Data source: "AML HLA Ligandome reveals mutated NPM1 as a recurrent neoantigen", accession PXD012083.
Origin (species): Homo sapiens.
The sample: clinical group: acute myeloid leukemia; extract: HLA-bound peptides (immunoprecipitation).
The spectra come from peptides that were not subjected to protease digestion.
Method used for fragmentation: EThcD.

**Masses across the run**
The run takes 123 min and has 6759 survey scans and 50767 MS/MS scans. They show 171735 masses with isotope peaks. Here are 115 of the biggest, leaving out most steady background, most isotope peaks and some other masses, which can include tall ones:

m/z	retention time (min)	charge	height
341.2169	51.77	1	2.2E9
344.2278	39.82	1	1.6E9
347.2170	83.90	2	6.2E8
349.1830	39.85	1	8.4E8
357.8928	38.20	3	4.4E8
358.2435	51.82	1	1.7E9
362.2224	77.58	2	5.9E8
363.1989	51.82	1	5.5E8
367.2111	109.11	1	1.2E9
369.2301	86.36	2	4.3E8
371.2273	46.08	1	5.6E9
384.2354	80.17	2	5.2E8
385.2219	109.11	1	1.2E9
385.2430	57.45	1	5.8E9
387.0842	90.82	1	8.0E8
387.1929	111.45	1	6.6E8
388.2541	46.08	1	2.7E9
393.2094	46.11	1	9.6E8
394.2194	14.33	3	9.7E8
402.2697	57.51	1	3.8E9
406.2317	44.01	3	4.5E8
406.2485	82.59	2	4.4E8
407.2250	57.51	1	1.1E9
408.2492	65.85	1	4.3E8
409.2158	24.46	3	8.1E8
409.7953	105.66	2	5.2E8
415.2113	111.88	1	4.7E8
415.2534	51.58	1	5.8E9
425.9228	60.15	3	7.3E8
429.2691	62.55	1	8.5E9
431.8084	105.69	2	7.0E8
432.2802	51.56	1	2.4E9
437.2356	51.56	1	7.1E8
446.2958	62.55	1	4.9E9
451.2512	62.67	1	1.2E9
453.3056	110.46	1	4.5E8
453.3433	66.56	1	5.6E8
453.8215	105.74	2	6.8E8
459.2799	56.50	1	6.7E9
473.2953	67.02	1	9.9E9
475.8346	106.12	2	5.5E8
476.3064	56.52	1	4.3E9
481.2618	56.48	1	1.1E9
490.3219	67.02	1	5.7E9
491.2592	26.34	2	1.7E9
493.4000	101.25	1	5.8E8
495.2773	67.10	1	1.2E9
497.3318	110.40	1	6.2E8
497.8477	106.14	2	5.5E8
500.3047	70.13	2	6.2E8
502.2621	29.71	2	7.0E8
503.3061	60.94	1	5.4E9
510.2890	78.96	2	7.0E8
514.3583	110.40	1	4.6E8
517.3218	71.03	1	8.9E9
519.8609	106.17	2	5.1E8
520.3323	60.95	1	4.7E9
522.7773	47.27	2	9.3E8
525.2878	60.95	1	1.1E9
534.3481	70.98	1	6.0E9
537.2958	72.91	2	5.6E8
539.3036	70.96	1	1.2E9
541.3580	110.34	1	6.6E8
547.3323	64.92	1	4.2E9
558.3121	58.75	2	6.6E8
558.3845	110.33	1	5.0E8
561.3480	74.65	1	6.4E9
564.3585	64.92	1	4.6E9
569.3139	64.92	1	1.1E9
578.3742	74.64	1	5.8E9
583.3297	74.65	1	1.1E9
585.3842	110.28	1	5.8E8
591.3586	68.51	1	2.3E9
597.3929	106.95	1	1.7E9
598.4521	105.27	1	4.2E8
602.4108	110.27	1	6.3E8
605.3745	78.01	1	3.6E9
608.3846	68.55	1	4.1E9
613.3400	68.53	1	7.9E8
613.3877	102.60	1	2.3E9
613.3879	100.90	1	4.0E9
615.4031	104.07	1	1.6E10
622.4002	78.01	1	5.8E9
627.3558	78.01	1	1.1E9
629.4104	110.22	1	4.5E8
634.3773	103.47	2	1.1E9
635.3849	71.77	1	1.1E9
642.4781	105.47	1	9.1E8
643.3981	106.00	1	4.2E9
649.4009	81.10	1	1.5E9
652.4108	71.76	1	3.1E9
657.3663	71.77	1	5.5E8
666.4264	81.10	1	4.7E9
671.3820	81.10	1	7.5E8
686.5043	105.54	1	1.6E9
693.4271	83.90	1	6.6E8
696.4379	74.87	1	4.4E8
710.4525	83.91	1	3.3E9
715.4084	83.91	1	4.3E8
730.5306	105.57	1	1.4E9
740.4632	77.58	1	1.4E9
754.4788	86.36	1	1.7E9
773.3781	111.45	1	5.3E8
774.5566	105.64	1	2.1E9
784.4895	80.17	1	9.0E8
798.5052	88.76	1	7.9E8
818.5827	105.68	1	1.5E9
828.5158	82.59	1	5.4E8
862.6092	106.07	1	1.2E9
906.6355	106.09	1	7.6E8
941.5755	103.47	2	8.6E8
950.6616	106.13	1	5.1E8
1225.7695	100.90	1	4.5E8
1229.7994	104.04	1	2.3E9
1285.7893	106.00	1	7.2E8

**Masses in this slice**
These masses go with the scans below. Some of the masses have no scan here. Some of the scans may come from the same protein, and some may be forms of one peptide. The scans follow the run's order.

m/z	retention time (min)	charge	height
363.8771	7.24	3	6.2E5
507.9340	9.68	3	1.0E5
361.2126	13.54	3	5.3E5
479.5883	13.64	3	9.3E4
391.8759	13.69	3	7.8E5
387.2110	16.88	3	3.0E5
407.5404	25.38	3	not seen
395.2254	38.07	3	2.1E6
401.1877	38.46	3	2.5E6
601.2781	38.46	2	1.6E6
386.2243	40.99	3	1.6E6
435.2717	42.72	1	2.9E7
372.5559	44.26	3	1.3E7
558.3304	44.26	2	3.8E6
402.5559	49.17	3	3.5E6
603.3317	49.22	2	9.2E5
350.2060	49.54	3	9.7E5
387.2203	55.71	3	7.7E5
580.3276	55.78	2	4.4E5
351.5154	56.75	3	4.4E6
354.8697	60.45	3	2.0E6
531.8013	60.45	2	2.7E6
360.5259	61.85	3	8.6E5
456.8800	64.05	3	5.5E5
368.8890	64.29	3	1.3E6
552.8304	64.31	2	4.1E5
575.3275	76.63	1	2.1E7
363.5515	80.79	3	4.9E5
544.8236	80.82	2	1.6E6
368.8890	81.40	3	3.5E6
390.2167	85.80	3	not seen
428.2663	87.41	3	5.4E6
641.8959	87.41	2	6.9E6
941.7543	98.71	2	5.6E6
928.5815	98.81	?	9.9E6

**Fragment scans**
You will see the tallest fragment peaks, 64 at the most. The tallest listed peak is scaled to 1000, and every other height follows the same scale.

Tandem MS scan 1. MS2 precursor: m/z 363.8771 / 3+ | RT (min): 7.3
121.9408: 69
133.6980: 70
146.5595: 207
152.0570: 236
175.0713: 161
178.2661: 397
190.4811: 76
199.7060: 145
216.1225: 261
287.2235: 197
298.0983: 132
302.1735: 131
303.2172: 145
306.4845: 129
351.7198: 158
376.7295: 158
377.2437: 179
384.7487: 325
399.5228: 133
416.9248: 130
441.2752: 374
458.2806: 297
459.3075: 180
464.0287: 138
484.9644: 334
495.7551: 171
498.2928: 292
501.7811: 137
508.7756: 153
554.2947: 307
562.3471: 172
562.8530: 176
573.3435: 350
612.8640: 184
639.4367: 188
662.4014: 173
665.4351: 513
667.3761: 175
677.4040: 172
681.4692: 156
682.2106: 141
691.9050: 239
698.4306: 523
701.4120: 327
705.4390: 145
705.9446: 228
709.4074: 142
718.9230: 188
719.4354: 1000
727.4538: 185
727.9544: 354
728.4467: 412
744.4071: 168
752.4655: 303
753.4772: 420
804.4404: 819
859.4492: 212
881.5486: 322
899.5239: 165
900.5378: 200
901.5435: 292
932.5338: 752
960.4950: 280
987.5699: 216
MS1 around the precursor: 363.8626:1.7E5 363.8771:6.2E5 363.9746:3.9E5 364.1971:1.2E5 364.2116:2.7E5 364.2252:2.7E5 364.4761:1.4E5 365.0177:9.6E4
Best candidate: SSFSKIHKR
Certainty: 99%
Marked peaks: 175.0713 [b2] | 303.2172 [y2] | 384.7487 [y6²⁺] | 458.2806 [y7²⁺] | 554.2947 [c5] | 665.4351 [z5] | 667.3761 [c6] | 752.4655 [z6] | 753.4772 [z6+H] | 804.4404 [c7] | 899.5239 [z7] | 900.5378 [z7+H] | 932.5338 [c8] | 987.5699 [z8+H]

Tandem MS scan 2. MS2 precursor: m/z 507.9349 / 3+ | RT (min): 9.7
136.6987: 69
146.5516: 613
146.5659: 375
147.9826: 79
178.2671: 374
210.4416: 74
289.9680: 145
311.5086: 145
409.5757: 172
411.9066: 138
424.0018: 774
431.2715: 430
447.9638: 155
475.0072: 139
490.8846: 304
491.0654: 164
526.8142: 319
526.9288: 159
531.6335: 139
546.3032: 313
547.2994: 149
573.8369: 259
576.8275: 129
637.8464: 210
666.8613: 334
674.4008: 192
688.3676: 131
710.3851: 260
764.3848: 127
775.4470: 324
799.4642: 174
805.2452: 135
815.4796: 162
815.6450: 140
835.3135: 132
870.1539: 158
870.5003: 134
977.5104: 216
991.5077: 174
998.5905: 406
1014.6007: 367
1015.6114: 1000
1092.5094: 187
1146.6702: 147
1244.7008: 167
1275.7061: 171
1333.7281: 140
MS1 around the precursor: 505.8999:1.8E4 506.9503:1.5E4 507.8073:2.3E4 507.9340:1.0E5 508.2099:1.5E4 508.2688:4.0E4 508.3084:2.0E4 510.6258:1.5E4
Best candidate: no peptide assigned

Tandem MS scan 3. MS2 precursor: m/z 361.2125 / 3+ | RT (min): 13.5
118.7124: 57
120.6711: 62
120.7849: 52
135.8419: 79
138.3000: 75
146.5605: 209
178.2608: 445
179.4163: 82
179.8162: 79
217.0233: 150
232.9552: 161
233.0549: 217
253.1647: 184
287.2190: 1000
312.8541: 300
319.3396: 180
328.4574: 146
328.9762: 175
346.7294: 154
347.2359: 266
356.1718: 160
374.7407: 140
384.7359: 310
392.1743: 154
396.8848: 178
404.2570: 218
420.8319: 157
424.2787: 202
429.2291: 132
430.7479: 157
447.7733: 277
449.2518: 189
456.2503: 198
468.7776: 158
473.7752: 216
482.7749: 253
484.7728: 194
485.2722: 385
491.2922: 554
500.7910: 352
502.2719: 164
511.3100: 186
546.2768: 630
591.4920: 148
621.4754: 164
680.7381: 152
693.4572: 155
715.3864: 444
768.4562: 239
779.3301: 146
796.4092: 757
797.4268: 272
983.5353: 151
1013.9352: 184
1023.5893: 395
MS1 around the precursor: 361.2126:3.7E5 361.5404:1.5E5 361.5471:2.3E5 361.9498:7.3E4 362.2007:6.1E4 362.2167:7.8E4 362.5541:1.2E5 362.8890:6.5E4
Best candidate: IRHIRNSSV
Certainty: 99%
Marked peaks: 253.1647 [b2-NH3] | 287.2190 [c2] | 347.2359 [c5²⁺] | 404.2570 [c6²⁺] | 424.2787 [c3] | 430.7479 [b7-NH3²⁺] | 447.7733 [c7²⁺] | 473.7752 [b8-H2O²⁺] | 482.7749 [b8²⁺] | 484.7728 [y8²⁺] | 491.2922 [c8²⁺] | 546.2768 [z5] | 693.4572 [c5] | 797.4268 [z7+H]

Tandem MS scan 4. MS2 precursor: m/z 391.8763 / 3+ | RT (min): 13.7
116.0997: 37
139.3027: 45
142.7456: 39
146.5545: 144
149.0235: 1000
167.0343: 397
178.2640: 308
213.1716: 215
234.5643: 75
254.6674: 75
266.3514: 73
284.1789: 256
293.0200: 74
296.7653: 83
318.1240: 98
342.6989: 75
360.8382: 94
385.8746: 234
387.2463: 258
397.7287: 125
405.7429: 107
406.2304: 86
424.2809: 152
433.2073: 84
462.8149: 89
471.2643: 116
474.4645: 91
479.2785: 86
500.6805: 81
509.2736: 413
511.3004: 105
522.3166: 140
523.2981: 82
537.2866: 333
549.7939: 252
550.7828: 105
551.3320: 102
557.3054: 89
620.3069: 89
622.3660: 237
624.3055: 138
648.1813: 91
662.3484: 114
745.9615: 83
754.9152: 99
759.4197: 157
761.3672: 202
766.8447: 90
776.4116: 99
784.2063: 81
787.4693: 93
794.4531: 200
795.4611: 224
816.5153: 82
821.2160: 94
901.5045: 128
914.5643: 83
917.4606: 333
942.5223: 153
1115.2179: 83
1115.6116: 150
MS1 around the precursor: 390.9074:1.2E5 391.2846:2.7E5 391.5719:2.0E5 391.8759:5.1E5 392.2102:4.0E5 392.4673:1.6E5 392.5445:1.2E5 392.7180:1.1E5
Best candidate: ESFKDHRRV
Certainty: 99%
Marked peaks: 284.1789 [y4²⁺] | 385.8746 [p-H2O³⁺] | 397.7287 [z6²⁺] | 405.7429 [y6²⁺] | 471.2643 [z7²⁺] | 479.2785 [y7²⁺] | 509.2736 [c4] | 537.2866 [c8²⁺] | 551.3320 [z4] | 624.3055 [c5] | 761.3672 [c6] | 794.4531 [z6] | 795.4611 [z6+H] | 917.4606 [c7]

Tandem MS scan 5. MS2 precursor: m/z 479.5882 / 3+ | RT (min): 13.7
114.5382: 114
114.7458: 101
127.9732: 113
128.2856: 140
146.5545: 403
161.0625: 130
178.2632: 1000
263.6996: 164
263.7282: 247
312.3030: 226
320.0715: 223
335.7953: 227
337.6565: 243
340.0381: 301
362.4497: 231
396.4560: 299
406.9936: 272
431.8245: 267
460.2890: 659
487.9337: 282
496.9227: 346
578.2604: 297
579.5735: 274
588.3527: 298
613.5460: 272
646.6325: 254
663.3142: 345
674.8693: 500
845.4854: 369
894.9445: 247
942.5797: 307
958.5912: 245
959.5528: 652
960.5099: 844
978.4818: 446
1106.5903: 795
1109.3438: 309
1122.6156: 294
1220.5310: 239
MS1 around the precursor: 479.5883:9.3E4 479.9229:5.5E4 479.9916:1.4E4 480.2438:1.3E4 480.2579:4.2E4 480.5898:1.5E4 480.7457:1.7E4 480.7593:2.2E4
Best candidate: SLNKQKENFKNS
Certainty: 90%
Marked peaks: 460.2890 [c4] | 588.3527 [c5] | 674.8693 [c11²⁺] | 845.4854 [c7] | 978.4818 [z8] | 1106.5903 [c9]

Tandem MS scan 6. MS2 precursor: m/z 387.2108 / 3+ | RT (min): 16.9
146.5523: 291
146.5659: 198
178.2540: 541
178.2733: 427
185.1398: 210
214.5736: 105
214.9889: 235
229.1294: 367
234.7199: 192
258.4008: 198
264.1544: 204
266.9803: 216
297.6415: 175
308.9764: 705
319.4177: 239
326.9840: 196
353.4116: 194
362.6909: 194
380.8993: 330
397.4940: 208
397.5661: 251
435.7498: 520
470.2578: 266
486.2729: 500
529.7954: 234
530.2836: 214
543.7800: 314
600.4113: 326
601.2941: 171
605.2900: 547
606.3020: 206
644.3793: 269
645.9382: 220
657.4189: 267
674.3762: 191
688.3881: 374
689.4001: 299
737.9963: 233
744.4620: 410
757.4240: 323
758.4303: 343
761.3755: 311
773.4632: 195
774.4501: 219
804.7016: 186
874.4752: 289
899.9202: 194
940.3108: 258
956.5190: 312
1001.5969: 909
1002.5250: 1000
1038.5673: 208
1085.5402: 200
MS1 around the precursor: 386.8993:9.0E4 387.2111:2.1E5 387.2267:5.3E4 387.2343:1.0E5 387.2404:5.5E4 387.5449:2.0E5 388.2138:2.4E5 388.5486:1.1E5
Best candidate: TSTPNSRIQR
Certainty: 99%
Marked peaks: 435.7498 [y7²⁺] | 486.2729 [y8²⁺] | 529.7954 [y9²⁺] | 605.2900 [c6] | 757.4240 [z6] | 758.4303 [z6+H] | 761.3755 [c7] | 874.4752 [c8] | 1002.5250 [c9]

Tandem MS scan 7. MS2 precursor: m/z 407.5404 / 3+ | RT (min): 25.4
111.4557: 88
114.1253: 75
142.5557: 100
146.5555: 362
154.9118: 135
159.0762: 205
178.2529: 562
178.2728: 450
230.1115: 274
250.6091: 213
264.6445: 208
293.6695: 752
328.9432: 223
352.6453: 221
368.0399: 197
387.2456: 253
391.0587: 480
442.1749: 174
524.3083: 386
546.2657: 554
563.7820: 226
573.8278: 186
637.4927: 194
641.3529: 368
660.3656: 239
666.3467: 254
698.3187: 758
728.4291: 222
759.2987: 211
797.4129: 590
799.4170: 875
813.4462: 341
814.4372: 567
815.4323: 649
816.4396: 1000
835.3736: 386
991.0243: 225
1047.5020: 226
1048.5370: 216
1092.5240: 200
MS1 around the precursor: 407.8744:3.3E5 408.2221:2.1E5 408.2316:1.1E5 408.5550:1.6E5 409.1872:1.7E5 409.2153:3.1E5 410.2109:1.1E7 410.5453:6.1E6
Best candidate: YPFTGDHKQK
Certainty: 90%
Marked peaks: 387.2456 [z3] | 524.3083 [z4] | 546.2657 [c9²⁺] | 698.3187 [c6] | 797.4129 [z7] | 835.3736 [c7]

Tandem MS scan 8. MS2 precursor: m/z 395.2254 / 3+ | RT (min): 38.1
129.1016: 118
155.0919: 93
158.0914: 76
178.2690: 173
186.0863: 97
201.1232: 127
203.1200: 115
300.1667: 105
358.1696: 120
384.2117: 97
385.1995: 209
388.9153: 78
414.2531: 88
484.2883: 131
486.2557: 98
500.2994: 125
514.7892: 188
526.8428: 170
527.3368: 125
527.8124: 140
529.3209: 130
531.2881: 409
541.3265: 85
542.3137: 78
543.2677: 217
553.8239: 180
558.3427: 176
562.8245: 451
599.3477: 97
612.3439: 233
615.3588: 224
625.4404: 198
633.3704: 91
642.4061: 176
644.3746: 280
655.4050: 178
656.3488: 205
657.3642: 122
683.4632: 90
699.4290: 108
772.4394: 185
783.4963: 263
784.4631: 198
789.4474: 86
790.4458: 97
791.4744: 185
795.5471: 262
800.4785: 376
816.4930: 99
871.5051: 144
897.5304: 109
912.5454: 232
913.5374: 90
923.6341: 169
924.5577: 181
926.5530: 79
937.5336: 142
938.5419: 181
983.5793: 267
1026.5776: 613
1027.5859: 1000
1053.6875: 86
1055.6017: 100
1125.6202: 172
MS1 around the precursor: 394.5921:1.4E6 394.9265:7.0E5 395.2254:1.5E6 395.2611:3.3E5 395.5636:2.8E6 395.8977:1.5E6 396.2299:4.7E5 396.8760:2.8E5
Best candidate: MVHTGLKLER
Certainty: 99%
Marked peaks: 158.0914 [y1-NH3] | 203.1200 [a2] | 384.2117 [b7²⁺] | 385.1995 [c3] | 486.2557 [c4] | 527.3368 [y4-H2O] | 529.3209 [z4] | 543.2677 [c5] | 642.4061 [z5] | 656.3488 [c6] | 699.4290 [z6] | 784.4631 [c7] | 800.4785 [z7] | 816.4930 [y7] | 897.5304 [c8] | 937.5336 [z8] | 938.5419 [z8+H] | 1026.5776 [c9]

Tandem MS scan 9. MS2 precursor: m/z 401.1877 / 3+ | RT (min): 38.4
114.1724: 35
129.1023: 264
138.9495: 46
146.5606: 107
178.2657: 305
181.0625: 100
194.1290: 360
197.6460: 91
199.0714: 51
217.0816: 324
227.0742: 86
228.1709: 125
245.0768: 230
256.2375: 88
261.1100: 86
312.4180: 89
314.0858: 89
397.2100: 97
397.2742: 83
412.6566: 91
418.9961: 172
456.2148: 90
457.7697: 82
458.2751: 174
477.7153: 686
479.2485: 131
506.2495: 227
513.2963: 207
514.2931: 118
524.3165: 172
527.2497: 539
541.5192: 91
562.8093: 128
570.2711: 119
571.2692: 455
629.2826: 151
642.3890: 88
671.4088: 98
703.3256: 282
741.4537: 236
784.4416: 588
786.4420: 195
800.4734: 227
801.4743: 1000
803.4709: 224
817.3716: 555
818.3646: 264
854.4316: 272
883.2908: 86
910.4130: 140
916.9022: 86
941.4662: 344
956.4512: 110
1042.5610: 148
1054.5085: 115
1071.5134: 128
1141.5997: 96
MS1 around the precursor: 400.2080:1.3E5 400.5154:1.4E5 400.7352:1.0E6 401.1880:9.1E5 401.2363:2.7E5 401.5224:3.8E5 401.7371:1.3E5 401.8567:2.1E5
Best candidate: DESKPENHVF
Certainty: 99%
Marked peaks: 217.0816 [a2] | 245.0768 [b2] | 477.7153 [c8²⁺] | 479.2485 [y8²⁺] | 527.2497 [c9²⁺] | 629.2826 [z5] | 703.3256 [c6] | 817.3716 [c7] | 854.4316 [z7] | 941.4662 [z8] | 1071.5134 [z9+H]

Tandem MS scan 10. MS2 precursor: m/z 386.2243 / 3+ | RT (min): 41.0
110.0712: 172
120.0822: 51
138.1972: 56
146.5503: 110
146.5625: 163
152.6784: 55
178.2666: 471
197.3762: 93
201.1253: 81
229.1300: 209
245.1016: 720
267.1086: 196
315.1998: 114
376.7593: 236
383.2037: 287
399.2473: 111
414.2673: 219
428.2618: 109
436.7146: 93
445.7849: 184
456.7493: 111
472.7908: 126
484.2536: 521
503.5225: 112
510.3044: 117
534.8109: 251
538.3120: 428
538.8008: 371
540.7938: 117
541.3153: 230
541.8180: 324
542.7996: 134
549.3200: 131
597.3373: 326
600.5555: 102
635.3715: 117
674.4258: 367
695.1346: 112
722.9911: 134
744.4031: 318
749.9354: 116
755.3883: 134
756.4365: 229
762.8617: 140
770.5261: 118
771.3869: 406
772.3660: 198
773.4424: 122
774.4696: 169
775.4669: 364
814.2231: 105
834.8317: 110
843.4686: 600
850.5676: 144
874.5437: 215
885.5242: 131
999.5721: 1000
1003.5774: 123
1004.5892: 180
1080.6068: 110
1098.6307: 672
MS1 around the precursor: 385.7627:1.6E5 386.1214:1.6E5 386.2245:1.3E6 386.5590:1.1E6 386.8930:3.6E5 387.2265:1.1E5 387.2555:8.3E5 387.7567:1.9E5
Best candidate: HEVTIFVRR
Certainty: 99%
Marked peaks: 110.0712 [imm H] | 120.0822 [imm F] | 267.1086 [b2] | 315.1998 [z2] | 383.2037 [c3] | 414.2673 [z3] | 445.7849 [y7²⁺] | 484.2536 [c4] | 510.3044 [y8²⁺] | 597.3373 [c5] | 674.4258 [z5] | 744.4031 [c6] | 774.4696 [y6-NH3] | 775.4669 [z6] | 843.4686 [c7] | 874.5437 [z7] | 999.5721 [c8] | 1003.5774 [z8] | 1004.5892 [z8+H]

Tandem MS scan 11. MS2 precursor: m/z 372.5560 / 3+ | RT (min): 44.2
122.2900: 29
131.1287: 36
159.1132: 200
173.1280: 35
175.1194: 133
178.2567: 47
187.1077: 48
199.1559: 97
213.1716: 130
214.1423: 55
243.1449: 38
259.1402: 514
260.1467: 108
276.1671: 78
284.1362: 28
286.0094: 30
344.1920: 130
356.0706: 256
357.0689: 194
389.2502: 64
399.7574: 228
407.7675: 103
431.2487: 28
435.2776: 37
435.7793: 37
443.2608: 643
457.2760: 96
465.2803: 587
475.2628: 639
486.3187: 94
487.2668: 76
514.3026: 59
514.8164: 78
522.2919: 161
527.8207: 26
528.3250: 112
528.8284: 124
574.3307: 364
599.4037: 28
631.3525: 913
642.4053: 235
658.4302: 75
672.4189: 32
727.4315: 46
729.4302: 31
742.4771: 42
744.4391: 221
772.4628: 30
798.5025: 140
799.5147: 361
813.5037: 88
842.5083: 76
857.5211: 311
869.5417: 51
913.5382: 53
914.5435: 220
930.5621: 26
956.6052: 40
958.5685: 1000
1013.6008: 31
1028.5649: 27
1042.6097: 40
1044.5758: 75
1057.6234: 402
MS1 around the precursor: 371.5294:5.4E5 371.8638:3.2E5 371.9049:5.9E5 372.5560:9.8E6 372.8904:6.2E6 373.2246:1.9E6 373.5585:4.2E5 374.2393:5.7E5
Best candidate: SVDRVGLITR
Certainty: 99%
Marked peaks: 159.1132 [a2] | 175.1194 [y1] | 187.1077 [b2] | 259.1402 [y2-NH3] | 260.1467 [z2] | 276.1671 [y2] | 389.2502 [y3] | 399.7574 [z7²⁺] | 407.7675 [y7²⁺] | 457.2760 [z8²⁺] | 465.2803 [y8²⁺] | 475.2628 [c4] | 486.3187 [z4] | 514.8164 [y9²⁺] | 574.3307 [c5] | 631.3525 [c6] | 642.4053 [z6] | 658.4302 [y6] | 744.4391 [c7] | 798.5025 [z7] | 799.5147 [z7+H] | 857.5211 [c8] | 913.5382 [z8] | 914.5435 [z8+H] | 958.5685 [c9]

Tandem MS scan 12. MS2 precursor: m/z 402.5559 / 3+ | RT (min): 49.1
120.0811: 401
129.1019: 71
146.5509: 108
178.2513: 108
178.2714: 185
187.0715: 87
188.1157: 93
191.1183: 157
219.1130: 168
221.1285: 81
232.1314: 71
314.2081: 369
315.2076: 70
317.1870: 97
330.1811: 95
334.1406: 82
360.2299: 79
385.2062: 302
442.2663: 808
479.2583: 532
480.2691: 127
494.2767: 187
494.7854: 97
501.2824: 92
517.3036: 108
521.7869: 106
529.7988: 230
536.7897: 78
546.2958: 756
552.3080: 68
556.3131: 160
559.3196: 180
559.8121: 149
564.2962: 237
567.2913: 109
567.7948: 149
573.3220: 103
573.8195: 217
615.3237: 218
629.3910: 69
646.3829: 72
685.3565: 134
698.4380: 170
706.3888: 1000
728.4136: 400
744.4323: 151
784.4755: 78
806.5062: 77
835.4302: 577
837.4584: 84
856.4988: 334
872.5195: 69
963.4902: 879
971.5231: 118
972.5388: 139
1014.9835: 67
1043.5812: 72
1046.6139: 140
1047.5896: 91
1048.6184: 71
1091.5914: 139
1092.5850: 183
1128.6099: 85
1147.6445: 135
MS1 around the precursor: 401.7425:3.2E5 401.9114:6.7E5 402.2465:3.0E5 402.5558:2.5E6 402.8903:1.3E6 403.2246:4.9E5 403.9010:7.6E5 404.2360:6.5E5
Best candidate: FADKLNEQKL
Certainty: 99%
Marked peaks: 120.0811 [imm F] | 187.0715 [AD internal] | 191.1183 [a2] | 219.1130 [b2] | 334.1406 [b3] | 479.2583 [c4] | 494.2767 [y8²⁺] | 501.2824 [z4] | 517.3036 [y4] | 521.7869 [z9²⁺] | 529.7988 [y9²⁺] | 546.2958 [c9²⁺] | 615.3237 [z5] | 706.3888 [c6] | 728.4136 [z6] | 744.4323 [y6] | 835.4302 [c7] | 856.4988 [z7] | 872.5195 [y7] | 963.4902 [c8] | 971.5231 [z8] | 972.5388 [z8+H] | 1043.5812 [z9+H] | 1091.5914 [c9]

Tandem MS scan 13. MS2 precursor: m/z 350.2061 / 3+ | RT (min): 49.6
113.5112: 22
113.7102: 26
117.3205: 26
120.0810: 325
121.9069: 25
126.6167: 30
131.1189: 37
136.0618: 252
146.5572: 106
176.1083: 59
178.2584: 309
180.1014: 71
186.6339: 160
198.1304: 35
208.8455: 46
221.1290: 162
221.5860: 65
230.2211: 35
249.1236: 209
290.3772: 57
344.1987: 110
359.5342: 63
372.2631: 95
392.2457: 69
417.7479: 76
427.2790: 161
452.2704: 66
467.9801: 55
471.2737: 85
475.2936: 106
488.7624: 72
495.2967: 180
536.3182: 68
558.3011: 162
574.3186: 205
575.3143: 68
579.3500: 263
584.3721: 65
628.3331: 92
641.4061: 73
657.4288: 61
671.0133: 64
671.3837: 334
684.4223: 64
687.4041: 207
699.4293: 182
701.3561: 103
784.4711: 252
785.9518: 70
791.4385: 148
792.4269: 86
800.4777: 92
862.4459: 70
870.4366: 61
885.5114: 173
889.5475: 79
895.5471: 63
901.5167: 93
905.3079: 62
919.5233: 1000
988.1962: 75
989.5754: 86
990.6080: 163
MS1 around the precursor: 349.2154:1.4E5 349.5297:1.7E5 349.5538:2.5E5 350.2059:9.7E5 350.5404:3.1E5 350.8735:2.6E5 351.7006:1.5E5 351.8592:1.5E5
Best candidate: FTILSDPKK
Certainty: 99%
Marked peaks: 120.0810 [imm F] | 186.6339 [y3²⁺] | 221.1290 [a2] | 249.1236 [b2] | 372.2631 [y3] | 471.2737 [z4] | 475.2936 [b4] | 558.3011 [z5] | 574.3186 [y5] | 579.3500 [c5] | 671.3837 [z6] | 687.4041 [y6] | 784.4711 [z7] | 791.4385 [c7] | 800.4777 [y7] | 885.5114 [z8] | 919.5233 [c8]

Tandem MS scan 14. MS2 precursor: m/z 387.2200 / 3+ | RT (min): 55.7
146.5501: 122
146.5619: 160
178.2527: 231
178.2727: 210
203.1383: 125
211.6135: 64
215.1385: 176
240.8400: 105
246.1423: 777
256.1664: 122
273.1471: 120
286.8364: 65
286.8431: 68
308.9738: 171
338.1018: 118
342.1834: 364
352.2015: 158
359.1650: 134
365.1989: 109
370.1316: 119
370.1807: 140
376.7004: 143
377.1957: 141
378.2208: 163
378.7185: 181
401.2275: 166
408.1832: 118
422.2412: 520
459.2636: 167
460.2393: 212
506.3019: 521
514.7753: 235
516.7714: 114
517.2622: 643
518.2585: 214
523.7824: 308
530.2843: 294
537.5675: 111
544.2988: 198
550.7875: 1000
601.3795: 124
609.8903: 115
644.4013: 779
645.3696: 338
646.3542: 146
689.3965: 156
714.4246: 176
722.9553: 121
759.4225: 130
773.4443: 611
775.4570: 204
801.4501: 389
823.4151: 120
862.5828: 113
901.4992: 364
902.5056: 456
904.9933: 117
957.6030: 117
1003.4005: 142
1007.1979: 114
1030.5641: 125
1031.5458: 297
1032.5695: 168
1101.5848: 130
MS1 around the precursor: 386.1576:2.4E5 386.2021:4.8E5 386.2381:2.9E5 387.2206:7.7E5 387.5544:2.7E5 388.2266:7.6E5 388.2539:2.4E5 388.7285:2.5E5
Best candidate: LEQEKRLPF
Certainty: 99%
Marked peaks: 215.1385 [a2] | 401.2275 [c6²⁺] | 459.2636 [y7²⁺] | 506.3019 [c8²⁺] | 514.7753 [y8-H2O²⁺] | 517.2622 [c4] | 523.7824 [y8²⁺] | 644.4013 [z5] | 773.4443 [z6] | 801.4501 [c6] | 901.4992 [z7] | 902.5056 [z7+H] | 1031.5458 [z8+H]

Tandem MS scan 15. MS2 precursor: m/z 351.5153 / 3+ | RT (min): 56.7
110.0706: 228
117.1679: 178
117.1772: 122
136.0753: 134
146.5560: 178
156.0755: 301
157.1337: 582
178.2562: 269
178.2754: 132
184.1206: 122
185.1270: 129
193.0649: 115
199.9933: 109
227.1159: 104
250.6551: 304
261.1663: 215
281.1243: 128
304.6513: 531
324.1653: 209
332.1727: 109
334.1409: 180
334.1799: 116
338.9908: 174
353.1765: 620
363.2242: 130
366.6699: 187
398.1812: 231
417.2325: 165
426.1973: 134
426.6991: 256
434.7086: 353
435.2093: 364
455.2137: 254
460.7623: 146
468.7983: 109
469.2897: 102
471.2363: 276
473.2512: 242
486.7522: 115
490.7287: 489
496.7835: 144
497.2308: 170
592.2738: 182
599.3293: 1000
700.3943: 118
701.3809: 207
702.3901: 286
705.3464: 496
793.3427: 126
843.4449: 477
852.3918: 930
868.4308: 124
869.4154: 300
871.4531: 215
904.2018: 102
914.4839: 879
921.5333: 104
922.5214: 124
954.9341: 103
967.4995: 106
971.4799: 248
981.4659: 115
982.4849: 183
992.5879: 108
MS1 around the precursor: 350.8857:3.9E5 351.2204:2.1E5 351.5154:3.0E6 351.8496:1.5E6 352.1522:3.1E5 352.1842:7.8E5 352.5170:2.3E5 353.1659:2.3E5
Best candidate: ALYPHFPAH
Certainty: 99%
Marked peaks: 110.0706 [imm H] | 136.0753 [imm Y] | 156.0755 [y1] | 157.1337 [a2] | 185.1270 [b2] | 227.1159 [y2] | 304.6513 [y5²⁺] | 324.1653 [y3] | 353.1765 [y6²⁺] | 398.1812 [YPH internal] | 426.6991 [z7²⁺] | 434.7086 [y7²⁺] | 435.2093 [y7²⁺ iso1] | 455.2137 [z4] | 471.2363 [y4] | 592.2738 [z5] | 599.3293 [c5] | 705.3464 [y6] | 843.4449 [c7] | 852.3918 [z7] | 914.4839 [c8]

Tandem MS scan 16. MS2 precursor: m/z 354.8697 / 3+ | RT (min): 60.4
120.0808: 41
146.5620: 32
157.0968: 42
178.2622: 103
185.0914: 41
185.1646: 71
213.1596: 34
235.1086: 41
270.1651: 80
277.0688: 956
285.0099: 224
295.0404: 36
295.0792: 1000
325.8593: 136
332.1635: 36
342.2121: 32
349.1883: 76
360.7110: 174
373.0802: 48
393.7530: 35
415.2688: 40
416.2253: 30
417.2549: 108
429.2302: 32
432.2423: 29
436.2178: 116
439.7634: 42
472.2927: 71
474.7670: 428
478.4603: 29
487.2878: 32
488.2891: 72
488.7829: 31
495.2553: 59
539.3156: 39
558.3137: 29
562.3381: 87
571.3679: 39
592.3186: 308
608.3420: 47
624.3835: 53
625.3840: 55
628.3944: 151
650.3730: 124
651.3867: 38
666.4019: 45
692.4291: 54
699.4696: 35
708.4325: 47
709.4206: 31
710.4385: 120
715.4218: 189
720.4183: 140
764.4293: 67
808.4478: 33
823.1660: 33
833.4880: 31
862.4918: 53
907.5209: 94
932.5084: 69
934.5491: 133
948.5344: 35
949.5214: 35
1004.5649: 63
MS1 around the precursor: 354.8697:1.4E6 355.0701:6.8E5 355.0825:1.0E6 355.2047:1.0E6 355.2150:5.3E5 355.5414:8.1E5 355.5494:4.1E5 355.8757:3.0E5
Best candidate: SPFSRKLDL
Certainty: 99%
Marked peaks: 120.0808 [imm F] | 157.0968 [a2] | 185.0914 [b2] | 325.8593 [y8³⁺] | 332.1635 [b3] | 349.1883 [c3] | 360.7110 [c6²⁺] | 417.2549 [c7²⁺] | 436.2178 [c4] | 439.7634 [y7²⁺] | 472.2927 [z4] | 474.7670 [c8²⁺] | 488.2891 [y8²⁺] | 592.3186 [c5] | 628.3944 [z5] | 715.4218 [z6] | 720.4183 [c6] | 833.4880 [c7] | 862.4918 [z7] | 948.5344 [c8]

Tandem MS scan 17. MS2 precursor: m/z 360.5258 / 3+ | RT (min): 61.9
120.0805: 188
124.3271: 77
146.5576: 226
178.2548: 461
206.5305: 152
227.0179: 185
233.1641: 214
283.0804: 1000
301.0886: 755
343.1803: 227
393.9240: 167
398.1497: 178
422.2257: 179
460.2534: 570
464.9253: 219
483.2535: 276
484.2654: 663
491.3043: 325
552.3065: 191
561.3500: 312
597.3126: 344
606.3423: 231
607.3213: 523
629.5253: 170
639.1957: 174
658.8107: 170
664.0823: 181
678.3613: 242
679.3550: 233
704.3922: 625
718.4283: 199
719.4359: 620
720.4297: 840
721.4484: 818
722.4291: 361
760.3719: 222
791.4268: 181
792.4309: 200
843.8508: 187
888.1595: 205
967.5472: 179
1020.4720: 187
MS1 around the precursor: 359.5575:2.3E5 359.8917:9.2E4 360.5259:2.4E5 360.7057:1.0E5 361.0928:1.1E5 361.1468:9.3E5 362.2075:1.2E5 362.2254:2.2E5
Best candidate: FRYHGLSSL
Certainty: 70%
Next best: anything else, probability 30%
Marked peaks: 120.0805 [imm F] | 460.2534 [z5] | 483.2535 [c8²⁺] | 484.2654 [c3] | 597.3126 [z6] | 760.3719 [z7] | 791.4268 [c6]

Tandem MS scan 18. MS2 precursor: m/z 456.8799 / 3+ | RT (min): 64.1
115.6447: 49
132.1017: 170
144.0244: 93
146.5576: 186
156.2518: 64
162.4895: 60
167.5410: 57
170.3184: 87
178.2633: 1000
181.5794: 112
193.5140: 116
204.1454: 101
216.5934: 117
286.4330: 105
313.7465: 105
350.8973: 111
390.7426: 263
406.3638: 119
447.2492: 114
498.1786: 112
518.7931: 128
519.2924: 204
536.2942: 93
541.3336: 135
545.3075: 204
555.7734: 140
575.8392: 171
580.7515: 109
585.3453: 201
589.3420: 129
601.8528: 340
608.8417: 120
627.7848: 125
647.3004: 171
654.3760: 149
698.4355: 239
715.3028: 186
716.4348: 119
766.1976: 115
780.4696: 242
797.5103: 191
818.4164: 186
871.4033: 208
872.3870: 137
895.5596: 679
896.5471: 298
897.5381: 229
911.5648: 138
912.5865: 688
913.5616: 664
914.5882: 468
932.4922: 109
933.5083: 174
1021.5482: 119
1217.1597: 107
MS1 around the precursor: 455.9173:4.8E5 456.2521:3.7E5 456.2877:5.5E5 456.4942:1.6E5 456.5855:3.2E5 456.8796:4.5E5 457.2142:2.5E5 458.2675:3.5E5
Best candidate: EEFEYRHVM[Oxidation]L
Certainty: 90%
Marked peaks: 132.1017 [y1] | 555.7734 [y8²⁺] | 627.7848 [c9²⁺] | 715.3028 [c5] | 818.4164 [z6] | 871.4033 [c6]

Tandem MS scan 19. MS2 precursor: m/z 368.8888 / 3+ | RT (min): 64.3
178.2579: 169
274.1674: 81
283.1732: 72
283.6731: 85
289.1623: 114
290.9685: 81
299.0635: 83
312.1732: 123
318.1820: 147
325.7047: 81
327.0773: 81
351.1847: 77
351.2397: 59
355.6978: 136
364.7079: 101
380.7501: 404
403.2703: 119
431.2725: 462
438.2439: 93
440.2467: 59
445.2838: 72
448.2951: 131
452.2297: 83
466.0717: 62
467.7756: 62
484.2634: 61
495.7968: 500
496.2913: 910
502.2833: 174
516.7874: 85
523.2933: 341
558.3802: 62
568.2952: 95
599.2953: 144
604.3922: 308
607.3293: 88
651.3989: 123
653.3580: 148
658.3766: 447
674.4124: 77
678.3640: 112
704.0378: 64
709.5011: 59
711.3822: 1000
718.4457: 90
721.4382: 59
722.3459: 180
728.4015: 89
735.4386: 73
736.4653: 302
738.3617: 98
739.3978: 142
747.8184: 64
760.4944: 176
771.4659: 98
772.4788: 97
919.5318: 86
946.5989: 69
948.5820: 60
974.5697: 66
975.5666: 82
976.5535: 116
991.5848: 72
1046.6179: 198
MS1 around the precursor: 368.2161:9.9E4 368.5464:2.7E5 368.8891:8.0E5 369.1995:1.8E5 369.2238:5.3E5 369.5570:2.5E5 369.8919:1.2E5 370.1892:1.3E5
Best candidate: LGFLRRTEL
Certainty: 99%
Marked peaks: 318.1820 [b3] | 380.7501 [c6²⁺] | 403.2703 [a4] | 431.2725 [b4] | 448.2951 [c4] | 467.7756 [y7²⁺] | 495.7968 [c8²⁺] | 496.2913 [y8²⁺] | 502.2833 [z4] | 604.3922 [c5] | 658.3766 [z5] | 760.4944 [c6] | 771.4659 [z6] | 975.5666 [z8] | 991.5848 [y8]

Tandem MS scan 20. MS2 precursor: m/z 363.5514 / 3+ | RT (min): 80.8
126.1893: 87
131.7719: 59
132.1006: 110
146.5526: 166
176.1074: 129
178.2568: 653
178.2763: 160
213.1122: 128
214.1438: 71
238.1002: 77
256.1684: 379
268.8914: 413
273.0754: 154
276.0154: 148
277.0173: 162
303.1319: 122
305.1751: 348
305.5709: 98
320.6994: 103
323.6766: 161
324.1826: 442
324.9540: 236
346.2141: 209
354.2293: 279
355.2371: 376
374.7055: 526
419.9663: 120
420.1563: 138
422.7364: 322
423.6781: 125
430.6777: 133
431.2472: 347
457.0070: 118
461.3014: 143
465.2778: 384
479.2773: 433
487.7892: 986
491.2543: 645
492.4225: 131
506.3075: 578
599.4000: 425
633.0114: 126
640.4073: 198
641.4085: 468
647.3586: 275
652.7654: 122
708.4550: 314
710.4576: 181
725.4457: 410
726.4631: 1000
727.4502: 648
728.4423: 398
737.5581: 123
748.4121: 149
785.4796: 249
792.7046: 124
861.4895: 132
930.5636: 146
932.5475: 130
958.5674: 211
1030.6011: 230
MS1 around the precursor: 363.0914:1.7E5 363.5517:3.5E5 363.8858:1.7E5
Best candidate: MRWRTILL
Certainty: 99%
Marked peaks: 132.1006 [y1] | 305.1751 [c2] | 324.1826 [c4²⁺] | 374.7055 [c5²⁺] | 422.7364 [b6²⁺] | 431.2472 [c6²⁺] | 479.2773 [b7²⁺] | 487.7892 [c7²⁺] | 491.2543 [c3] | 599.4000 [z5] | 647.3586 [c4] | 748.4121 [c5] | 785.4796 [z6] | 861.4895 [c6]

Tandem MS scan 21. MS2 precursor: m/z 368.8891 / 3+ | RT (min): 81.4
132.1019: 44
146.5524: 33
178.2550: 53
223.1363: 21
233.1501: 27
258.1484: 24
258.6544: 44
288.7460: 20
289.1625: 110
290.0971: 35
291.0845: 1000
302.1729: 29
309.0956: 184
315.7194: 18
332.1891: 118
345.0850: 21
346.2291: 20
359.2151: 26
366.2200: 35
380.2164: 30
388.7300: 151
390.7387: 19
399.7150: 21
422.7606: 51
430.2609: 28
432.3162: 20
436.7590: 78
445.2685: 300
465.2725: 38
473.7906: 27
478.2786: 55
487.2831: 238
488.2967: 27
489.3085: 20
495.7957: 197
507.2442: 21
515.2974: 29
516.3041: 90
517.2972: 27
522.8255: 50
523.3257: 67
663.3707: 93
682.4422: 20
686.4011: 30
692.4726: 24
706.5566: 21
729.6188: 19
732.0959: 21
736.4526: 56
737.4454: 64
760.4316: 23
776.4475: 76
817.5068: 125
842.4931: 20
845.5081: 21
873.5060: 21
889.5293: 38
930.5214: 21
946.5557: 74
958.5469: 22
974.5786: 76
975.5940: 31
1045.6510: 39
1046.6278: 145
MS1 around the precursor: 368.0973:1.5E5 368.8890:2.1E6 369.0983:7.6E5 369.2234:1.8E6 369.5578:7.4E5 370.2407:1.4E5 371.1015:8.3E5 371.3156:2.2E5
Best candidate: DRRAFIITI
Certainty: 80%
Next best: DRRAFIITL, probability 15%
The sequence fits with Ile and with Leu.
Marked peaks for the first candidate: 132.1019 [y1] | 223.1363 [c3²⁺] | 233.1501 [y2] | 258.6544 [c4²⁺] | 289.1625 [c2] | 332.1891 [c5²⁺] | 346.2291 [y3] | 380.2164 [b6²⁺] | 388.7300 [c6²⁺] | 436.7590 [b7²⁺] | 445.2685 [c3] | 478.2786 [b8-H2O²⁺] | 487.2831 [b8²⁺] | 488.2967 [RAFI internal] | 495.7957 [c8²⁺] | 516.3041 [c4] | 663.3707 [c5] | 776.4475 [c6] | 817.5068 [z7] | 889.5293 [c7]

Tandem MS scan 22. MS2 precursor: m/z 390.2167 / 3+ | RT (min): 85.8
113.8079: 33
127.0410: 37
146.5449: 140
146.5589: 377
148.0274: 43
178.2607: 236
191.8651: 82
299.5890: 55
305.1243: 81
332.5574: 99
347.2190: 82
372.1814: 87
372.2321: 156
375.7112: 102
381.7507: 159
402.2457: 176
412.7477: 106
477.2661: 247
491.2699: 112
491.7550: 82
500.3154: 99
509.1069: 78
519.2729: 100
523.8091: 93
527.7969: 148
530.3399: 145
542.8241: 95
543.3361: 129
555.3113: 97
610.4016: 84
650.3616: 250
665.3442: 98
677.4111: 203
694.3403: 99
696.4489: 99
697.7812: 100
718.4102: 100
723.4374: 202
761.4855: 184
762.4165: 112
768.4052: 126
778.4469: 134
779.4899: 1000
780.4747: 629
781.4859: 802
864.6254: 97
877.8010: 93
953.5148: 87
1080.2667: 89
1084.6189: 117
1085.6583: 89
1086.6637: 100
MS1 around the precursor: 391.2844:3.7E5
Best candidate: DRLKFFETL
Certainty: 99%
Marked peaks: 402.2457 [c3] | 412.7477 [c6²⁺] | 477.2661 [c7²⁺] | 519.2729 [b8²⁺] | 527.7969 [c8²⁺] | 530.3399 [c4] | 677.4111 [c5] | 768.4052 [z6] | 953.5148 [c7]

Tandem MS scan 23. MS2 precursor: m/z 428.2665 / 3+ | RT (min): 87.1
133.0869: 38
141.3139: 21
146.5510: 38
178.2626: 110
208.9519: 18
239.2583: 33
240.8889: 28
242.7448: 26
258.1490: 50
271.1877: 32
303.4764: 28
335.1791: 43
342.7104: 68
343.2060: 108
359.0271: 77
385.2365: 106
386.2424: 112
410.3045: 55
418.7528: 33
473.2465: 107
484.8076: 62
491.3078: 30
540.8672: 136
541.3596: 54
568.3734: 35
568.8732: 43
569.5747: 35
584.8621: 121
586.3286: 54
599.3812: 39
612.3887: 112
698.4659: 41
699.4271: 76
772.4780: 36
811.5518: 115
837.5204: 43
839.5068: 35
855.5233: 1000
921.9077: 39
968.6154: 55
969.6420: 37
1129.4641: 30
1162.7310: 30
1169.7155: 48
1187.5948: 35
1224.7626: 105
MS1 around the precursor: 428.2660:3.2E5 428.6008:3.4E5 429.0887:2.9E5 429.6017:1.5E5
Best candidate: SDPRIIRLISL
Certainty: 99%
Marked peaks: 473.2465 [c4] | 484.8076 [c8²⁺] | 540.8672 [y9²⁺] | 584.8621 [c10²⁺] | 586.3286 [c5] | 698.4659 [z6] | 699.4271 [c6] | 811.5518 [z7] | 855.5233 [c7] | 968.6154 [c8]

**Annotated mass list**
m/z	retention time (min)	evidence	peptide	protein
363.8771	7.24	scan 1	SSFSKIHKR	ZNF644
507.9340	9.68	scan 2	not assigned	-
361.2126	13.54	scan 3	IRHIRNSSV	SETX
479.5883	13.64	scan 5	SLNKQKENFKNS	RBM5 (or a close relative)
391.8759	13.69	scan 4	ESFKDHRRV	ZNF644
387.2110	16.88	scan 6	TSTPNSRIQR	SETX
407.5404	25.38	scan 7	YPFTGDHKQK	ACLY
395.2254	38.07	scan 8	MVHTGLKLER	CAP1
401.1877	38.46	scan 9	DESKPENHVF	AMPD2
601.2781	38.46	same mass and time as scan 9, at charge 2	DESKPENHVF	AMPD2
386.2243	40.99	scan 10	HEVTIFVRR	ACLY
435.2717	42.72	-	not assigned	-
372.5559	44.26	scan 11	SVDRVGLITR	NOSIP
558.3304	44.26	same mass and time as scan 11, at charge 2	SVDRVGLITR	NOSIP
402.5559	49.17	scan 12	FADKLNEQKL	ATP5PB
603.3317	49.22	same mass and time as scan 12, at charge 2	FADKLNEQKL	ATP5PB
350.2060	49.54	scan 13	FTILSDPKK	DNAJC7
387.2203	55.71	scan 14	LEQEKRLPF	DDX41
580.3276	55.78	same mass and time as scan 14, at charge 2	LEQEKRLPF	DDX41
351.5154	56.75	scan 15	ALYPHFPAH	ANAPC1
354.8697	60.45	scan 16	SPFSRKLDL	NET1 (or a close relative)
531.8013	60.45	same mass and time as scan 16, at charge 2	SPFSRKLDL	NET1 (or a close relative)
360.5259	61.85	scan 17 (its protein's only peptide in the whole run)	FRYHGLSSL (uncertain)	TMEM205, if the peptide is right (rests on one peptide)
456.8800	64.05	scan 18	EEFEYRHVM[Oxidation]L	CKS1B
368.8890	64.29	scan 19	LGFLRRTEL	DIP2A (or a close relative)
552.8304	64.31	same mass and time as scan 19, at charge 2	LGFLRRTEL	DIP2A (or a close relative)
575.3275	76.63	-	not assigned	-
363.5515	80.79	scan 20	MRWRTILL	NUCB2
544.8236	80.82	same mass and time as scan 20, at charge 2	MRWRTILL	NUCB2
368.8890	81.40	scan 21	DRRAFIITI (I or L uncertain)	ATP6V0D1 (or a close relative)
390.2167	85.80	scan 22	DRLKFFETL	MAP3K4
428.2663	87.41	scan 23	SDPRIIRLISL	TAF10
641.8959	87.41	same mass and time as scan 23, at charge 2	SDPRIIRLISL	TAF10
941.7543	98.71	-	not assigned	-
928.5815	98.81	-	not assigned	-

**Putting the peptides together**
- Scans 1 and 4: 2 peptides of Zinc finger protein 644 (ZNF644, Q9H582). These scans cover residues 672-680 and 798-806 of its 1327 residues.
- Scans 3 and 6: 2 peptides of Probable helicase senataxin (SETX, Q7Z333). These scans cover residues 328-336 and 1205-1214 of its 2677 residues.
- Scans 7 and 10: 2 peptides of ATP-citrate synthase (ACLY, P53396). These scans cover residues 371-379 and 531-540 of its 1101 residues.